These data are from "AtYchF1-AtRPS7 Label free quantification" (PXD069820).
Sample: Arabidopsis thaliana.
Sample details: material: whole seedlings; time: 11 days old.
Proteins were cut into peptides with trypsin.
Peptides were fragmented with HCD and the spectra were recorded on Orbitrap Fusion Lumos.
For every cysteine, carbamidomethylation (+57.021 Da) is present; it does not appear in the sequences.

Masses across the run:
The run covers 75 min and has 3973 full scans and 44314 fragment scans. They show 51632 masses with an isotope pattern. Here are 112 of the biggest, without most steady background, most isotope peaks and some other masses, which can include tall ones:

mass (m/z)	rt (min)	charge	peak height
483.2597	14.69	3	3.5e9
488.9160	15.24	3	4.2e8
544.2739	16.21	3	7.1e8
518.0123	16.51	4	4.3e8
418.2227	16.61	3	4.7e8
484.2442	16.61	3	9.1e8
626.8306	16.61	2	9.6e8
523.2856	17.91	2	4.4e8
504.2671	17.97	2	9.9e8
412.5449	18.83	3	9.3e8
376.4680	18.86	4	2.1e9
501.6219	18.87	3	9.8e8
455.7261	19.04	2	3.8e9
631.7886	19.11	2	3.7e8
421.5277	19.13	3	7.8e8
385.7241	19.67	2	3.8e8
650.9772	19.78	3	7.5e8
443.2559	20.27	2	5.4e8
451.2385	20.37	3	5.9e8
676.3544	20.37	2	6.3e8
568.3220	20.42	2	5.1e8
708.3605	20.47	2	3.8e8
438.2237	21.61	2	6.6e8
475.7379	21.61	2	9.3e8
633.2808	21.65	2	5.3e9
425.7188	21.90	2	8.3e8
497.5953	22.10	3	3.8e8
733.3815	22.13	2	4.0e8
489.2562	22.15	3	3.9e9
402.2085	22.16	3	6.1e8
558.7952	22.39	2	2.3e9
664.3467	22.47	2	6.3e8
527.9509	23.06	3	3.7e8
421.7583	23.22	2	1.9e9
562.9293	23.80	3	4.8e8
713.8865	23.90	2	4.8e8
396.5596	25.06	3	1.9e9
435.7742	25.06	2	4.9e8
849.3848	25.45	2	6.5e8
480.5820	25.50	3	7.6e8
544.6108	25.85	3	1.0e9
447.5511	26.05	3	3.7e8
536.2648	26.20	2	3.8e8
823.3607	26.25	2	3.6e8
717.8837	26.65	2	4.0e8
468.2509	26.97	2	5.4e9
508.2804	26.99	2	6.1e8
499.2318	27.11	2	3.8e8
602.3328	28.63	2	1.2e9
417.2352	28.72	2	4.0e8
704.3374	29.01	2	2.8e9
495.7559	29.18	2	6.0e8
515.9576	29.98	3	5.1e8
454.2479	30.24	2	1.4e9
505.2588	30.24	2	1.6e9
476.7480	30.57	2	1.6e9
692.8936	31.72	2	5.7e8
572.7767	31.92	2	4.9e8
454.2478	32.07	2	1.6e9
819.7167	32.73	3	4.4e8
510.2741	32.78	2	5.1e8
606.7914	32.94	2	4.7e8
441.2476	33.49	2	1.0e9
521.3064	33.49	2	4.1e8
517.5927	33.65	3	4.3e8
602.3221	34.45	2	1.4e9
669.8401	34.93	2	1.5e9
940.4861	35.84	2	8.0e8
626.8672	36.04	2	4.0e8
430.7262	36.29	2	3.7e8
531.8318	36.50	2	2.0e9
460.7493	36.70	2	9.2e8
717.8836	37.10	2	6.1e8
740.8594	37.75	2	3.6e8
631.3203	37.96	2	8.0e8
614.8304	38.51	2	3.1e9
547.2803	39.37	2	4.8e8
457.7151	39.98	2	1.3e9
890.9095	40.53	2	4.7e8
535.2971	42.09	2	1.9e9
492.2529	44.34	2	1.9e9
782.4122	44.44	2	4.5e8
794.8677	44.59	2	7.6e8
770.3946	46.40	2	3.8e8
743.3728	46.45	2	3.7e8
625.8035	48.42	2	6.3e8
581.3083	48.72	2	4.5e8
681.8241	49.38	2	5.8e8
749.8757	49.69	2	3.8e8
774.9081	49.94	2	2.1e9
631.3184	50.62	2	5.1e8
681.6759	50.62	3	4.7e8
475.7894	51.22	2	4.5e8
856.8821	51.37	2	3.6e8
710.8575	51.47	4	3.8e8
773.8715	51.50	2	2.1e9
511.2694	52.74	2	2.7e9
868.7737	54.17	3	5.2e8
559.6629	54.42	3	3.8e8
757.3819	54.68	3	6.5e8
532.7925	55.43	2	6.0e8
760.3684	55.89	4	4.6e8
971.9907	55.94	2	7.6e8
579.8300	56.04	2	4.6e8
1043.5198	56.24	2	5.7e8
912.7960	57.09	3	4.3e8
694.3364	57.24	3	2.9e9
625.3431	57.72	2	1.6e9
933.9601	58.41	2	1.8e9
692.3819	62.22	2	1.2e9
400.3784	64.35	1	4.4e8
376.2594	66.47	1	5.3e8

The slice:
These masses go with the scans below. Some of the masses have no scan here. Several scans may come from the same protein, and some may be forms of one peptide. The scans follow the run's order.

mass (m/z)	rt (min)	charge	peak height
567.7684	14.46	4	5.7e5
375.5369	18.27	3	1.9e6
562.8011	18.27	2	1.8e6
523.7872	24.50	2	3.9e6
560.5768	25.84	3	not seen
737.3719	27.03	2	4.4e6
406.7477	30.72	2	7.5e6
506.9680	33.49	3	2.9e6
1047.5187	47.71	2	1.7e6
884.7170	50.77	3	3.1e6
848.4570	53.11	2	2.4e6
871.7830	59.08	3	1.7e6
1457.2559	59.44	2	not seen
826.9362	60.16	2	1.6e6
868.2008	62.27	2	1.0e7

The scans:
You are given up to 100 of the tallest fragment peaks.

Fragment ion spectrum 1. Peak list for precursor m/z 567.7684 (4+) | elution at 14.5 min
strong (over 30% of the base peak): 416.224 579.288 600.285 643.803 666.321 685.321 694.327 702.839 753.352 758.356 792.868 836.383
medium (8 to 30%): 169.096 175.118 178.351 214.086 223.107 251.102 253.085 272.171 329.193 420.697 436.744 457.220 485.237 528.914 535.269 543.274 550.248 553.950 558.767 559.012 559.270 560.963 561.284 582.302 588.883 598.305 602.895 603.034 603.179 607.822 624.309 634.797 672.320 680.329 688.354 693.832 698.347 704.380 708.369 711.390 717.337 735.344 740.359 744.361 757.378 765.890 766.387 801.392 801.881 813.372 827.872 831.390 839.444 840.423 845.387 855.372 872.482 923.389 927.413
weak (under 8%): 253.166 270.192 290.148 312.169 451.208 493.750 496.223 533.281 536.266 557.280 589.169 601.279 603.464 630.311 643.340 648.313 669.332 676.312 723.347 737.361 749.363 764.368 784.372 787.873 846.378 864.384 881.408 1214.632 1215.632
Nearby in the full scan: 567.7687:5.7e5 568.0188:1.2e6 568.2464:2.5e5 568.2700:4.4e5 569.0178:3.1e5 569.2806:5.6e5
First choice: LRPESDDRTESTQSSYSGPR 99%
Assignments:
- 175.118: y_1+
- 223.107: SY-CO internal
- 251.102: SY internal
- 253.166: b_2-NH3+
- 270.192: b_2+
- 272.171: y_2+
- 290.148: y_5++
- 312.169: y_3-NH3+
- 329.193: y_3+
- 416.224: y_4+
- 485.237: b_8++
- 579.288: y_5+
- 600.285: b_10++
- 634.797: b_11-H2O++
- 643.803: b_11++
- 648.313: y_6-H2O+
- 666.321: y_6+
- 680.329: b_6-H2O+
- 685.321: b_12-H2O++
- 694.327: b_12++
- 698.347: b_6+
- 735.344: y_7-H2O+
- 753.352: y_7+
- 758.356: b_13++
- 792.868: b_14-H2O++
- 813.372: b_7+
- 836.383: b_15-H2O++
- 845.387: b_15++
- 864.384: y_8-NH3+
- 881.408: y_8+

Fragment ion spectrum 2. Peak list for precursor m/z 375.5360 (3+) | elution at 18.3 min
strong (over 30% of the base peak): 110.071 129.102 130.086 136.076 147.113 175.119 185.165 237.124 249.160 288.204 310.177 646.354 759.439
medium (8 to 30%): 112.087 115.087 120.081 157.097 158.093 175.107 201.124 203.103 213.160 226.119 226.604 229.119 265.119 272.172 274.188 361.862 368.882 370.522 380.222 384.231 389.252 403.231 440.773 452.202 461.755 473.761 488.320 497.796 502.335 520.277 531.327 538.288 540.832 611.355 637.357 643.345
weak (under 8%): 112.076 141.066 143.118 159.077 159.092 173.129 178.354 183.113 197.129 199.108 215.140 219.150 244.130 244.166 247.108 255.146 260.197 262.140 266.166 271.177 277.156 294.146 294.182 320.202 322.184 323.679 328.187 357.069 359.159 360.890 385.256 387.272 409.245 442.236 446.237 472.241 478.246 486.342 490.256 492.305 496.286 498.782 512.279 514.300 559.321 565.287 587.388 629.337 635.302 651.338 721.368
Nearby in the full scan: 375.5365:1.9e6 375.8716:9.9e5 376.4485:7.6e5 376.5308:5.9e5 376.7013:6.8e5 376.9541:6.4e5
First choice: TTYLDKDLR 50% / TTYLDKDIR 50%
Leucine and isoleucine cannot be told apart here.
Assignments (top candidate):
- 112.087: immonium R-NH3
- 136.076: immonium Y
- 158.093: y_1-NH3+
- 175.107: a_2+
- 175.119: y_1+
- 203.103: b_2+
- 266.166: y_4++
- 271.177: y_2-NH3+
- 288.204: y_2+
- 323.679: y_5++
- 359.159: DKD internal
- 380.222: y_6++
- 403.231: y_3+
- 461.755: y_7++
- 472.241: LDKD internal
- 512.279: y_8++
- 514.300: y_4-NH3+
- 520.277: YLDK internal
- 531.327: y_4+
- 646.354: y_5+
- 759.439: y_6+

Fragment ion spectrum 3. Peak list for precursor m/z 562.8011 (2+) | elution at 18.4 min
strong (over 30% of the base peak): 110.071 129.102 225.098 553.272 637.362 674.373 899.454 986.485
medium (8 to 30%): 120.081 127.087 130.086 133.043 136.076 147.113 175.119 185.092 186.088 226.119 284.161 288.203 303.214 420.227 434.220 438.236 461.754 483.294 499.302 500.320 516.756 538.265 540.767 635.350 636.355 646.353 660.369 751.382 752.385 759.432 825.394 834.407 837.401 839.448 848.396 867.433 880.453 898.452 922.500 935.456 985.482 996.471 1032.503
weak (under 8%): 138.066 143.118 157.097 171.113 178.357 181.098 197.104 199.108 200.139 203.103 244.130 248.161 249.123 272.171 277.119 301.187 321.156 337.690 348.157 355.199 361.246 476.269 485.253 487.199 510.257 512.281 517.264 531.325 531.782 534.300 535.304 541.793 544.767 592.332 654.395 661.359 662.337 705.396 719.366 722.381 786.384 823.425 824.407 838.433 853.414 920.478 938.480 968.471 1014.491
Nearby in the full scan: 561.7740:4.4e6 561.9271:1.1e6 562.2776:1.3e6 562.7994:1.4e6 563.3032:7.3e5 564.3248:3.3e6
First choice: TTYLDKDLR 45% / TTYLDKDIR 45%
Leucine and isoleucine cannot be told apart here.
Assignments (top candidate):
- 136.076: immonium Y
- 175.119: y_1+
- 185.092: b_2-H2O+
- 203.103: b_2+
- 288.203: y_2+
- 348.157: b_3-H2O+
- 461.754: y_7++
- 512.281: y_8++
- 531.325: y_4+
- 646.353: y_5+
- 759.432: y_6+
- 837.401: b_7+
- 922.500: y_7+

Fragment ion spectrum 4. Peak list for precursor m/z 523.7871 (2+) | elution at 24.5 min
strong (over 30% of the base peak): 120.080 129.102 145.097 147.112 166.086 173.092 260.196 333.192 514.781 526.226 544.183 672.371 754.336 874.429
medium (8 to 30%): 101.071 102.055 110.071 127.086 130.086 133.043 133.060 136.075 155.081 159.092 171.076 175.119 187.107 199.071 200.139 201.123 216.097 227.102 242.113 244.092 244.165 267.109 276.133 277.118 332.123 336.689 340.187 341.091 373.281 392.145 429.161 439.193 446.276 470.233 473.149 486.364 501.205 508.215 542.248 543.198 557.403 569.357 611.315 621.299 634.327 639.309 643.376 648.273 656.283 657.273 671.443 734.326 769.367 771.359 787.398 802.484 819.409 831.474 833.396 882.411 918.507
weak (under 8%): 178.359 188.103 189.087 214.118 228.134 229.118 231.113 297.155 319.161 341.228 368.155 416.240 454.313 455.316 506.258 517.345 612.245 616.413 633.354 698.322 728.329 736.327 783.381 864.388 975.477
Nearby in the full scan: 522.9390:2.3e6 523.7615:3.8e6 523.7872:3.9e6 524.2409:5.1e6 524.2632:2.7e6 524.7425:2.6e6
First choice: QSCNALLLK 99%
Assignments:
- 101.071: a_1+
- 129.102: y_1-H2O+
- 130.086: y_1-NH3+
- 133.043: immonium C(cam)
- 147.112: y_1+
- 188.103: a_2+
- 199.071: b_2-NH3+
- 216.097: b_2+
- 260.196: y_2+
- 373.281: y_3+
- 416.240: y_7++
- 473.149: b_4-NH3+
- 486.364: y_4+
- 514.781: prec-H2O++
- 543.198: b_5-H2O+
- 544.183: b_5-NH3+
- 557.403: y_5+
- 656.283: b_6-H2O+
- 671.443: y_6+
- 769.367: b_7-H2O+
- 831.474: y_7+
- 918.507: y_8+
Probably co-isolated: ATSDPEIWK (2+), giving b_2+ 173.092, y_2+ 333.192, y_3+ 446.276, y_5+ 672.371, y_6+ 787.398, y_7+ 874.429, y_8+ 975.477

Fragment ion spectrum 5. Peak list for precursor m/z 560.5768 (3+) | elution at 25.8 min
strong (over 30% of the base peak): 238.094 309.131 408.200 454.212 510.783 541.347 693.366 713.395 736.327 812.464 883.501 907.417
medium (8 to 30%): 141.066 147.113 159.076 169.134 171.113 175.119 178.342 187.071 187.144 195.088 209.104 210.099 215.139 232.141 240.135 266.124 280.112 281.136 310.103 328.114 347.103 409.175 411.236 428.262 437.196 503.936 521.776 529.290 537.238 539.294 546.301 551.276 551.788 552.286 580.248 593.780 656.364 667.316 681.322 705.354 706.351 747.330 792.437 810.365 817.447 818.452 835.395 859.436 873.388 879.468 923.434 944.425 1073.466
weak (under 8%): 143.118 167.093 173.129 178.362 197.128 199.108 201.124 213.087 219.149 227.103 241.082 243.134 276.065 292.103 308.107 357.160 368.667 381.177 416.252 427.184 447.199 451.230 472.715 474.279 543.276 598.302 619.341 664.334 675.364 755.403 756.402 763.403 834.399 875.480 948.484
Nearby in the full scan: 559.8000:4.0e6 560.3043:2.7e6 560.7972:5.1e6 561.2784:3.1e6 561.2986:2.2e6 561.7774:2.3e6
First choice: ADCFIEAHPEYDGR 90%
Assignments:
- 159.076: a_2+
- 175.119: y_1+
- 187.071: b_2+
- 232.141: y_2+
- 347.103: b_3+
- 368.667: y_6++
- 437.196: y_7++
- 472.715: y_8++
- 537.238: y_9++
- 593.780: y_10++
- 667.316: y_11++
- 736.327: y_6+
- 747.330: y_12++
- 873.388: y_7+
- 944.425: y_8+
- 1073.466: y_9+

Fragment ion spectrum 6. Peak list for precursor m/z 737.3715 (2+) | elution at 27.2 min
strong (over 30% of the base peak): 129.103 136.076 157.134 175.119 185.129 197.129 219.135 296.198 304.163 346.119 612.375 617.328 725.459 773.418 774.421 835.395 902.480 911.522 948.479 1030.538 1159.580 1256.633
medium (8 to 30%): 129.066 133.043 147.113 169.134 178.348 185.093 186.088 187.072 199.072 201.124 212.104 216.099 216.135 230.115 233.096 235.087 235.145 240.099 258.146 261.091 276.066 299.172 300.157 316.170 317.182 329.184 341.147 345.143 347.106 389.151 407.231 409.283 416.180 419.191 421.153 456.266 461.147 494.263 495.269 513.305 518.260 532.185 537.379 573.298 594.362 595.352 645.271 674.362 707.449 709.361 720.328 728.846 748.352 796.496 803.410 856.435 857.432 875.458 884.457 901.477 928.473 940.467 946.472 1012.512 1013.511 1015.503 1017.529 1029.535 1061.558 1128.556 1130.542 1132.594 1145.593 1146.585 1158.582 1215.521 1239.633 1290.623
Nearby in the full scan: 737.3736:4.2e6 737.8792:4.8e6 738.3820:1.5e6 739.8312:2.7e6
First choice: AIMEQQGVVVDER 99%
Assignments:
- 157.134: a_2+
- 175.119: y_1+
- 185.129: b_2+
- 304.163: y_2+
- 316.170: b_3+
- 389.151: MEQ internal
- 419.191: y_3+
- 518.260: y_4+
- 617.328: y_5+
- 773.418: y_7+
- 884.457: y_8-NH3+
- 901.477: y_8+
- 1012.512: y_9-NH3+
- 1029.535: y_9+
- 1158.582: y_10+
Probably co-isolated: TSKPVVIADCGQIS (2+), giving y_2+ 219.135, b_3+ 317.182, b_5+ 513.305, b_6+ 612.375, b_7+ 725.459, b_8+ 796.496, b_9+ 911.522, b_12+ 1256.633

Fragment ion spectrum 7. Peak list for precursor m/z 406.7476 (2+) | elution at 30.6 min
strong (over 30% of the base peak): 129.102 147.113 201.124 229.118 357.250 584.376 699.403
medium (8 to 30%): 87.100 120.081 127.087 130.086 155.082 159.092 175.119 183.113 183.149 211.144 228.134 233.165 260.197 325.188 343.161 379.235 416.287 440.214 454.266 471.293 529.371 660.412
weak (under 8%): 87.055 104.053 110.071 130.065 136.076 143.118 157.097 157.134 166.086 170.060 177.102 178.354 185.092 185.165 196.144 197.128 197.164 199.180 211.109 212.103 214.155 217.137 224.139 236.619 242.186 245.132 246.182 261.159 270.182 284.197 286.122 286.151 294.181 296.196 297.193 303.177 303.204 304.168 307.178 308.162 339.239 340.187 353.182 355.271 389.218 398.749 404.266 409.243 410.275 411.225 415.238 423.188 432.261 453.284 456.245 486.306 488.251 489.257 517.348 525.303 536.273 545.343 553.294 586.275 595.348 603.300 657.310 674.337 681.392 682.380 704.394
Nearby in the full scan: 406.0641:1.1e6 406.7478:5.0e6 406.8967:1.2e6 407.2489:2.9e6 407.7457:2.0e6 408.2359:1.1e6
First choice: IDLNPIK 99%
Assignments:
- 87.055: immonium N
- 129.102: y_1-H2O+
- 130.086: y_1-NH3+
- 147.113: y_1+
- 183.149: PI-CO internal
- 201.124: a_2+
- 211.109: b_2-H2O+
- 211.144: PI internal
- 212.103: NP internal
- 228.134: LN internal
- 229.118: b_2+
- 242.186: y_2-H2O+
- 260.197: y_2+
- 325.188: LNP internal
- 339.239: y_3-H2O+
- 343.161: DLN internal
- 357.250: y_3+
- 440.214: DLNP internal
- 453.284: y_4-H2O+
- 454.266: y_4-NH3+
- 456.245: b_4+
- 471.293: y_4+
- 525.303: a_5+
- 536.273: b_5-NH3+
- 553.294: b_5+
- 584.376: y_5+
- 681.392: y_6-H2O+
- 682.380: y_6-NH3+
- 699.403: y_6+

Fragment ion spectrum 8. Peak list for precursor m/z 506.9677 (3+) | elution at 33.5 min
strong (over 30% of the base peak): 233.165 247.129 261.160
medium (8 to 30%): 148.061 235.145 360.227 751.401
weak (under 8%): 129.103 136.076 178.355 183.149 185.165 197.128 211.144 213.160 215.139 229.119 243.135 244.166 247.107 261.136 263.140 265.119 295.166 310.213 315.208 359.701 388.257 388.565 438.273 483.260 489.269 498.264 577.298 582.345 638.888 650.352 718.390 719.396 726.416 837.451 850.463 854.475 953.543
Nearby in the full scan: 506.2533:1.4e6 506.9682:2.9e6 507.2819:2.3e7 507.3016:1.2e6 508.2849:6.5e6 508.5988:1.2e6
First choice: ELLPLVQPEQKPK 90%
Assignments:
- 129.103: y_1-H2O+
- 215.139: a_2+
- 243.135: b_2+
- 244.166: y_2+
- 388.565: y_10+++
- 582.345: y_10++
- 638.888: y_11++
- 726.416: y_6+
- 837.451: y_7-NH3+
- 854.475: y_7+
- 953.543: y_8+

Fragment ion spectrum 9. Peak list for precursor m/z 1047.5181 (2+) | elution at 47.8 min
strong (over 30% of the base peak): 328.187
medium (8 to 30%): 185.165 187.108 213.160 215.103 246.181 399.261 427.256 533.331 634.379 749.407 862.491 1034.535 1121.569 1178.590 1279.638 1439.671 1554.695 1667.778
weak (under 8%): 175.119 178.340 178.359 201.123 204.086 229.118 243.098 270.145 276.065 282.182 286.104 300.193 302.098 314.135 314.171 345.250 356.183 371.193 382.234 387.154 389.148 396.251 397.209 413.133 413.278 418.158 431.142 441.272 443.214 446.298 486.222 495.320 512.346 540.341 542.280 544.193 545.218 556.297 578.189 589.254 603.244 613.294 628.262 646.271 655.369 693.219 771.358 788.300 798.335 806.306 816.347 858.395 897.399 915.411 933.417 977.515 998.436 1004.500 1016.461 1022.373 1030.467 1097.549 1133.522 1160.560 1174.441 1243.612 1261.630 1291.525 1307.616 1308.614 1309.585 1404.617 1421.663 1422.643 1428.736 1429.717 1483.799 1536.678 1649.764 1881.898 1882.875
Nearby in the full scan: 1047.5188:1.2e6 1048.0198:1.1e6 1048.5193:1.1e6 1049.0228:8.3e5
First choice: VLDVIDCTGSGDIDTSTVVK 99%
Assignments:
- 185.165: a_2+
- 187.108: DV-CO internal
- 201.123: TV internal
- 213.160: b_2+
- 215.103: DV internal
- 229.118: LD internal
- 246.181: y_2+
- 276.065: DC internal
- 300.193: a_3+
- 328.187: b_3+
- 345.250: y_3+
- 389.148: IDC internal
- 399.261: a_4+
- 427.256: b_4+
- 441.272: LDVI internal
- 443.214: DVID internal
- 446.298: y_4+
- 512.346: a_5+
- 533.331: y_5+
- 540.341: b_5+
- 634.379: y_6+
- 655.369: b_6+
- 749.407: y_7+
- 862.491: y_8+
- 977.515: y_9+
- 1034.535: y_10+
- 1121.569: y_11+
- 1178.590: y_12+
- 1261.630: y_13-H2O+
- 1279.638: y_13+
- 1421.663: y_14-H2O+
- 1422.643: y_14-NH3+
- 1439.671: y_14+
- 1536.678: y_15-H2O+
- 1554.695: y_15+
- 1649.764: y_16-H2O+
- 1667.778: y_16+

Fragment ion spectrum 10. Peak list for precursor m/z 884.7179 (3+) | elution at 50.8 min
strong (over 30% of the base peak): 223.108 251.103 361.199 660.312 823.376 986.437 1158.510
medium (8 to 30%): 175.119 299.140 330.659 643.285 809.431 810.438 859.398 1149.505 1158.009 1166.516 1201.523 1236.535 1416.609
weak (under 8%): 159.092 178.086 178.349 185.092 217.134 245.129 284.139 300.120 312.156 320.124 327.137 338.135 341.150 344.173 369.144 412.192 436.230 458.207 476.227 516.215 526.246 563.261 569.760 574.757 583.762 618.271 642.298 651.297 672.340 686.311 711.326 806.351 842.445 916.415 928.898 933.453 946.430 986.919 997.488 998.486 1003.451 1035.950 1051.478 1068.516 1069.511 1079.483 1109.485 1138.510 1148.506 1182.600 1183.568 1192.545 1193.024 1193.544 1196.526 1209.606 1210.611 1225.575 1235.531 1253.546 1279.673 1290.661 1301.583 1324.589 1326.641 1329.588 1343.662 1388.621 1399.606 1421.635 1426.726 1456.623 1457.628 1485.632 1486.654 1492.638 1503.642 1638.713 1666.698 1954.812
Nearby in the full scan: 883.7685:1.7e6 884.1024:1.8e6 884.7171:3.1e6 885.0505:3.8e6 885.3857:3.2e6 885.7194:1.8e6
First choice: SYSPFVDREDGYSYYYPSDWR 99%
Assignments:
- 159.092: immonium W
- 175.119: y_1+
- 185.092: SP internal
- 217.134: PF-CO internal
- 223.108: a_2+
- 245.129: PF internal
- 251.103: b_2+
- 299.140: YY-CO internal
- 300.120: PSD internal
- 320.124: b_3-H2O+
- 327.137: YY internal
- 330.659: y_5++
- 338.135: b_3+
- 344.173: y_2-NH3+
- 361.199: y_2+
- 412.192: y_6++
- 476.227: y_3+
- 563.261: y_4+
- 618.271: b_11-H2O++
- 642.298: y_5-H2O+
- 643.285: y_5-NH3+
- 660.312: y_5+
- 806.351: y_6-NH3+
- 823.376: y_6+
- 928.898: y_14++
- 986.437: y_7+
- 1035.950: y_16++
- 1109.485: y_17++
- 1149.505: y_8+
- 1158.009: y_18++
- 1158.510: y_18++ isotope
- 1196.526: b_10+
- 1201.523: y_19++
- 1235.531: b_11-H2O+
- 1236.535: y_9+
- 1253.546: b_11+
- 1388.621: a_12+
- 1399.606: y_10+
- 1416.609: b_12+
- 1456.623: y_11+
- 1457.628: y_11+ isotope
- 1485.632: b_13-H2O+
- 1503.642: b_13+
- 1638.713: a_14+
- 1666.698: b_14+
Probably co-isolated: YNTHPEAALAIQMGNTQPYLFNR (3+), giving y_3+ 436.230, y_6+ 809.431, b_10+ 1068.516, y_10+ 1209.606

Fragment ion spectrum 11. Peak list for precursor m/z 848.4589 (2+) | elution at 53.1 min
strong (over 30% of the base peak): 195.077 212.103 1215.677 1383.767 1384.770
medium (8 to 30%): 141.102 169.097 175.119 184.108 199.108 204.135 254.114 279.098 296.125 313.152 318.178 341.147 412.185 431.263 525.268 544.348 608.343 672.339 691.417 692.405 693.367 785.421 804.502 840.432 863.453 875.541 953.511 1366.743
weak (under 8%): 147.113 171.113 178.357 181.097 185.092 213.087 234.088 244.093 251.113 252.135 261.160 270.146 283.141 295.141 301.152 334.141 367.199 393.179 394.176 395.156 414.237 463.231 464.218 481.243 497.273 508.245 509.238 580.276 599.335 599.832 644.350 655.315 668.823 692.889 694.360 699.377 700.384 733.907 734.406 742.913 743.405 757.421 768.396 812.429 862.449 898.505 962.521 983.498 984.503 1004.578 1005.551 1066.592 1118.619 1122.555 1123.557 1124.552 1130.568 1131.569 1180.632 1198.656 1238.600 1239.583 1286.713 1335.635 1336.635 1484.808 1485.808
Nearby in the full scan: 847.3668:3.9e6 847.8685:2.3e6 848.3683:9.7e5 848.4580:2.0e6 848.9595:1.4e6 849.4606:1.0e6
First choice: NPTPAPNEALFLLNGK 99%
Assignments:
- 141.102: PA-CO internal
- 147.113: y_1+
- 169.097: PA internal
- 171.113: PT-CO internal
- 181.097: PT-H2O internal
- 184.108: a_2+
- 195.077: b_2-NH3+
- 199.108: PT internal
- 204.135: y_2+
- 212.103: b_2+
- 244.093: NE internal
- 252.135: TPA-H2O internal
- 261.160: LF internal
- 270.146: TPA internal
- 283.141: APN internal
- 295.141: b_3-H2O+
- 296.125: b_3-NH3+
- 301.152: y_3-NH3+
- 313.152: b_3+
- 318.178: y_3+
- 341.147: PNE internal
- 367.199: PTPA internal
- 393.179: b_4-NH3+
- 412.185: APNE internal
- 414.237: y_4-NH3+
- 431.263: y_4+
- 463.231: b_5-H2O+
- 464.218: b_5-NH3+
- 481.243: b_5+
- 509.238: PAPNE internal
- 525.268: PNEAL internal
- 544.348: y_5+
- 580.276: PAPNEA internal
- 599.335: y_11-H2O++
- 599.832: y_11-NH3++
- 608.343: y_11++
- 672.339: PNEALF internal
- 691.417: y_6+
- 733.907: y_14-H2O++
- 734.406: y_14-NH3++
- 742.913: y_14++
- 804.502: y_7+
- 875.541: y_8+
- 1004.578: y_9+
- 1118.619: y_10+
- 1198.656: y_11-NH3+
- 1215.677: y_11+
- 1286.713: y_12+
- 1366.743: y_13-NH3+
- 1383.767: y_13+
- 1384.770: y_13+ isotope
- 1484.808: y_14+
- 1485.808: y_14+ isotope

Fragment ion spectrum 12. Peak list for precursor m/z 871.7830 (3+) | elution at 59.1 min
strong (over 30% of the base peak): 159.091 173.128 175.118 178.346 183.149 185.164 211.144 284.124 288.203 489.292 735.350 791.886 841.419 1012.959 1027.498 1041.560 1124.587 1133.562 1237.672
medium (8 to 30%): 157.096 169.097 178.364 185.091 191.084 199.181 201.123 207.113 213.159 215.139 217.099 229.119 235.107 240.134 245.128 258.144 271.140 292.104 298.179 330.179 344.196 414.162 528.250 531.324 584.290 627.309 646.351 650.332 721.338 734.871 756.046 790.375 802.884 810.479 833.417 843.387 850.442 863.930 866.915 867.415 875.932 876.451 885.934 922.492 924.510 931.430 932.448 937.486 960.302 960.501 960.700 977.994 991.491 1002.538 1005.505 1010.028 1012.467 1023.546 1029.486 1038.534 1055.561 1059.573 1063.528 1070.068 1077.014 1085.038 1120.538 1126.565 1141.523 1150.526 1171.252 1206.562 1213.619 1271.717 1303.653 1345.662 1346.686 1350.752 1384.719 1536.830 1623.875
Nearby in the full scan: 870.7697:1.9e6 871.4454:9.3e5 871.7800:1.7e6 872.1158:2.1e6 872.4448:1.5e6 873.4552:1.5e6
First choice: FSLPSDNTQSWLLTTYLDKDLR 99%
Assignments:
- 159.091: immonium W
- 175.118: y_1+
- 207.113: a_2+
- 217.099: b_2-H2O+
- 235.107: b_2+
- 288.203: y_2+
- 330.179: b_3-H2O+
- 414.162: PSDN internal
- 531.324: y_4+
- 646.351: y_5+
- 756.046: y_19+++
- 922.492: y_7+
- 1023.546: y_8+
- 1085.038: y_18++
- 1124.587: y_9+
- 1133.562: y_19++
- 1237.672: y_10+
- 1350.752: y_11+
- 1536.830: y_12+
- 1623.875: y_13+

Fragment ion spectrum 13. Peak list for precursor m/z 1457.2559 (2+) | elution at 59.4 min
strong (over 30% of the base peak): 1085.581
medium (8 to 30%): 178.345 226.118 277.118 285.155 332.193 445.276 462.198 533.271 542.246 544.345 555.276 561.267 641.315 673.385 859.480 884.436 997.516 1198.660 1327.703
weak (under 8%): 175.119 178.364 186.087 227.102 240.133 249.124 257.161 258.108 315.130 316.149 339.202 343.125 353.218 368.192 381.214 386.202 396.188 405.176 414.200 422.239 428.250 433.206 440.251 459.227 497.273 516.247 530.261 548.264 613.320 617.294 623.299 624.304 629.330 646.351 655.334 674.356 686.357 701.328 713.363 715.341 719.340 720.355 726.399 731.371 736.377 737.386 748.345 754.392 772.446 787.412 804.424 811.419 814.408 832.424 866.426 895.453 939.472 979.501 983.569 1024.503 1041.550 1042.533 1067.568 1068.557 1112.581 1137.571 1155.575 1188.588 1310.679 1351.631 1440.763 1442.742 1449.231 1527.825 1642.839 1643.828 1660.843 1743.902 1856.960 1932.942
First choice: FEQGVIGTPQLTDSIEIPESVEVLGQK 99%
Assignments:
- 186.087: QG internal
- 226.118: PQ internal
- 227.102: PE internal
- 249.124: a_2+
- 257.161: y_2-H2O+
- 258.108: EQ internal
- 277.118: b_2+
- 285.155: QGV internal
- 315.130: EQG internal
- 316.149: DSI internal
- 332.193: y_3+
- 339.202: PQL internal
- 405.176: b_3+
- 414.200: EQGV internal
- 428.250: y_4-NH3+
- 440.251: TPQL internal
- 445.276: y_4+
- 462.198: b_4+
- 533.271: a_5+
- 542.246: PESVE internal
- 544.345: y_5+
- 555.276: PQLTD internal
- 561.267: b_5+
- 641.315: PESVEV internal
- 646.351: a_6+
- 673.385: y_6+
- 674.356: b_6+
- 713.363: b_7-H2O+
- 731.371: b_7+
- 772.446: y_7+
- 804.424: a_8+
- 814.408: b_8-H2O+
- 832.424: b_8+
- 859.480: y_8+
- 1041.550: y_19++
- 1067.568: y_10-H2O+
- 1068.557: y_10-NH3+
- 1085.581: y_10+
- 1198.660: y_11+
- 1310.679: y_12-NH3+
- 1327.703: y_12+
- 1527.825: y_14+
- 1642.839: y_15+
- 1743.902: y_16+
- 1856.960: y_17+

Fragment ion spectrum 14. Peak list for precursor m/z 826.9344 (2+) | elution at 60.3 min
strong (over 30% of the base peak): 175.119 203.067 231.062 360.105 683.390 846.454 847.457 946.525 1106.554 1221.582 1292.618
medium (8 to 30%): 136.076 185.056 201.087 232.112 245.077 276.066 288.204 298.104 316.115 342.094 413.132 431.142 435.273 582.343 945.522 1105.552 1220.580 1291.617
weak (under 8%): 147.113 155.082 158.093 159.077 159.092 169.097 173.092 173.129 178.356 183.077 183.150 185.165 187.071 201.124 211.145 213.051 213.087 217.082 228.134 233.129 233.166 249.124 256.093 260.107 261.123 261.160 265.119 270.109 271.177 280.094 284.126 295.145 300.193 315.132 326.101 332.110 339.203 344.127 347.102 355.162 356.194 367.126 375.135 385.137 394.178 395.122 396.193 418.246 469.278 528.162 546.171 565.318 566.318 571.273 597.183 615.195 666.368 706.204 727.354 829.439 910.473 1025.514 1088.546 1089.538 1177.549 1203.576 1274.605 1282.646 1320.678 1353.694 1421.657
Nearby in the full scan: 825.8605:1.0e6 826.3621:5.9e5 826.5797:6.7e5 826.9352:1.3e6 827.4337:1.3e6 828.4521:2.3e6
First choice: SLVAGSLDQLYSMLR 90%
Assignments:
- 136.076: immonium Y
- 158.093: y_1-NH3+
- 173.129: a_2+
- 175.119: y_1+
- 201.124: b_2+
- 271.177: y_2-NH3+
- 288.204: y_2+
- 300.193: b_3+
- 1025.514: y_8+
- 1282.646: y_11+
- 1353.694: y_12+

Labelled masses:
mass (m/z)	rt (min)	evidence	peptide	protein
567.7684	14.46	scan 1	LRPESDDRTESTQSSYSGPR	Putative peptide transporter protein (Q8VZN7)
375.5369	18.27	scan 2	TTYLDKDLR (I or L uncertain)	PAP1 (or a close relative)
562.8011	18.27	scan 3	TTYLDKDLR (I or L uncertain)	PAP1 (or a close relative)
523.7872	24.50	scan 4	QSCNALLLK	ENO1
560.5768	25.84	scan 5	ADCFIEAHPEYDGR	TPP2
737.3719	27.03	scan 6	AIMEQQGVVVDER	Putative peptide transporter protein (Q8VZN7)
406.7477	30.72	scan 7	IDLNPIK	PAP1 (or a close relative)
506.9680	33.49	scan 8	ELLPLVQPEQKPK	PME44
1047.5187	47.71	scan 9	VLDVIDCTGSGDIDTSTVVK	TPP2
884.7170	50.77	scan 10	SYSPFVDREDGYSYYYPSDWR	PNSL1
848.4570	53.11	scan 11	NPTPAPNEALFLLNGK	PAP1
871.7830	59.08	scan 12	FSLPSDNTQSWLLTTYLDKDLR	PAP1
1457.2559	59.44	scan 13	FEQGVIGTPQLTDSIEIPESVEVLGQK	PAP1
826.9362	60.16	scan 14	SLVAGSLDQLYSMLR	PME44
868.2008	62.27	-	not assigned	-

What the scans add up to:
- Scans 1 and 6: 2 peptides of Putative peptide transporter protein (At1g64500, Q8VZN7). These scans cover residues 150-169 and 236-248 of its 368 residues.
- Scans 2, 3, 7, 11, 12 and 13: 5 peptides of Probable plastid-lipid-associated protein 1, chloroplastic (PAP1, O81439). These scans cover residues 130-145, 217-250 and 275-296 of its 318 residues. 2 of the peptides could also come from a close relative.
- Scans 5 and 9: 2 peptides of Tripeptidyl-peptidase 2 (TPP2, F4JVN6). These scans cover residues 124-137 and 165-184 of its 1380 residues.
- Scans 8 and 14: 2 peptides of Probable pectinesterase/pectinesterase inhibitor 44 (PME44, Q9SMY7). These scans cover residues 134-161 of its 525 residues.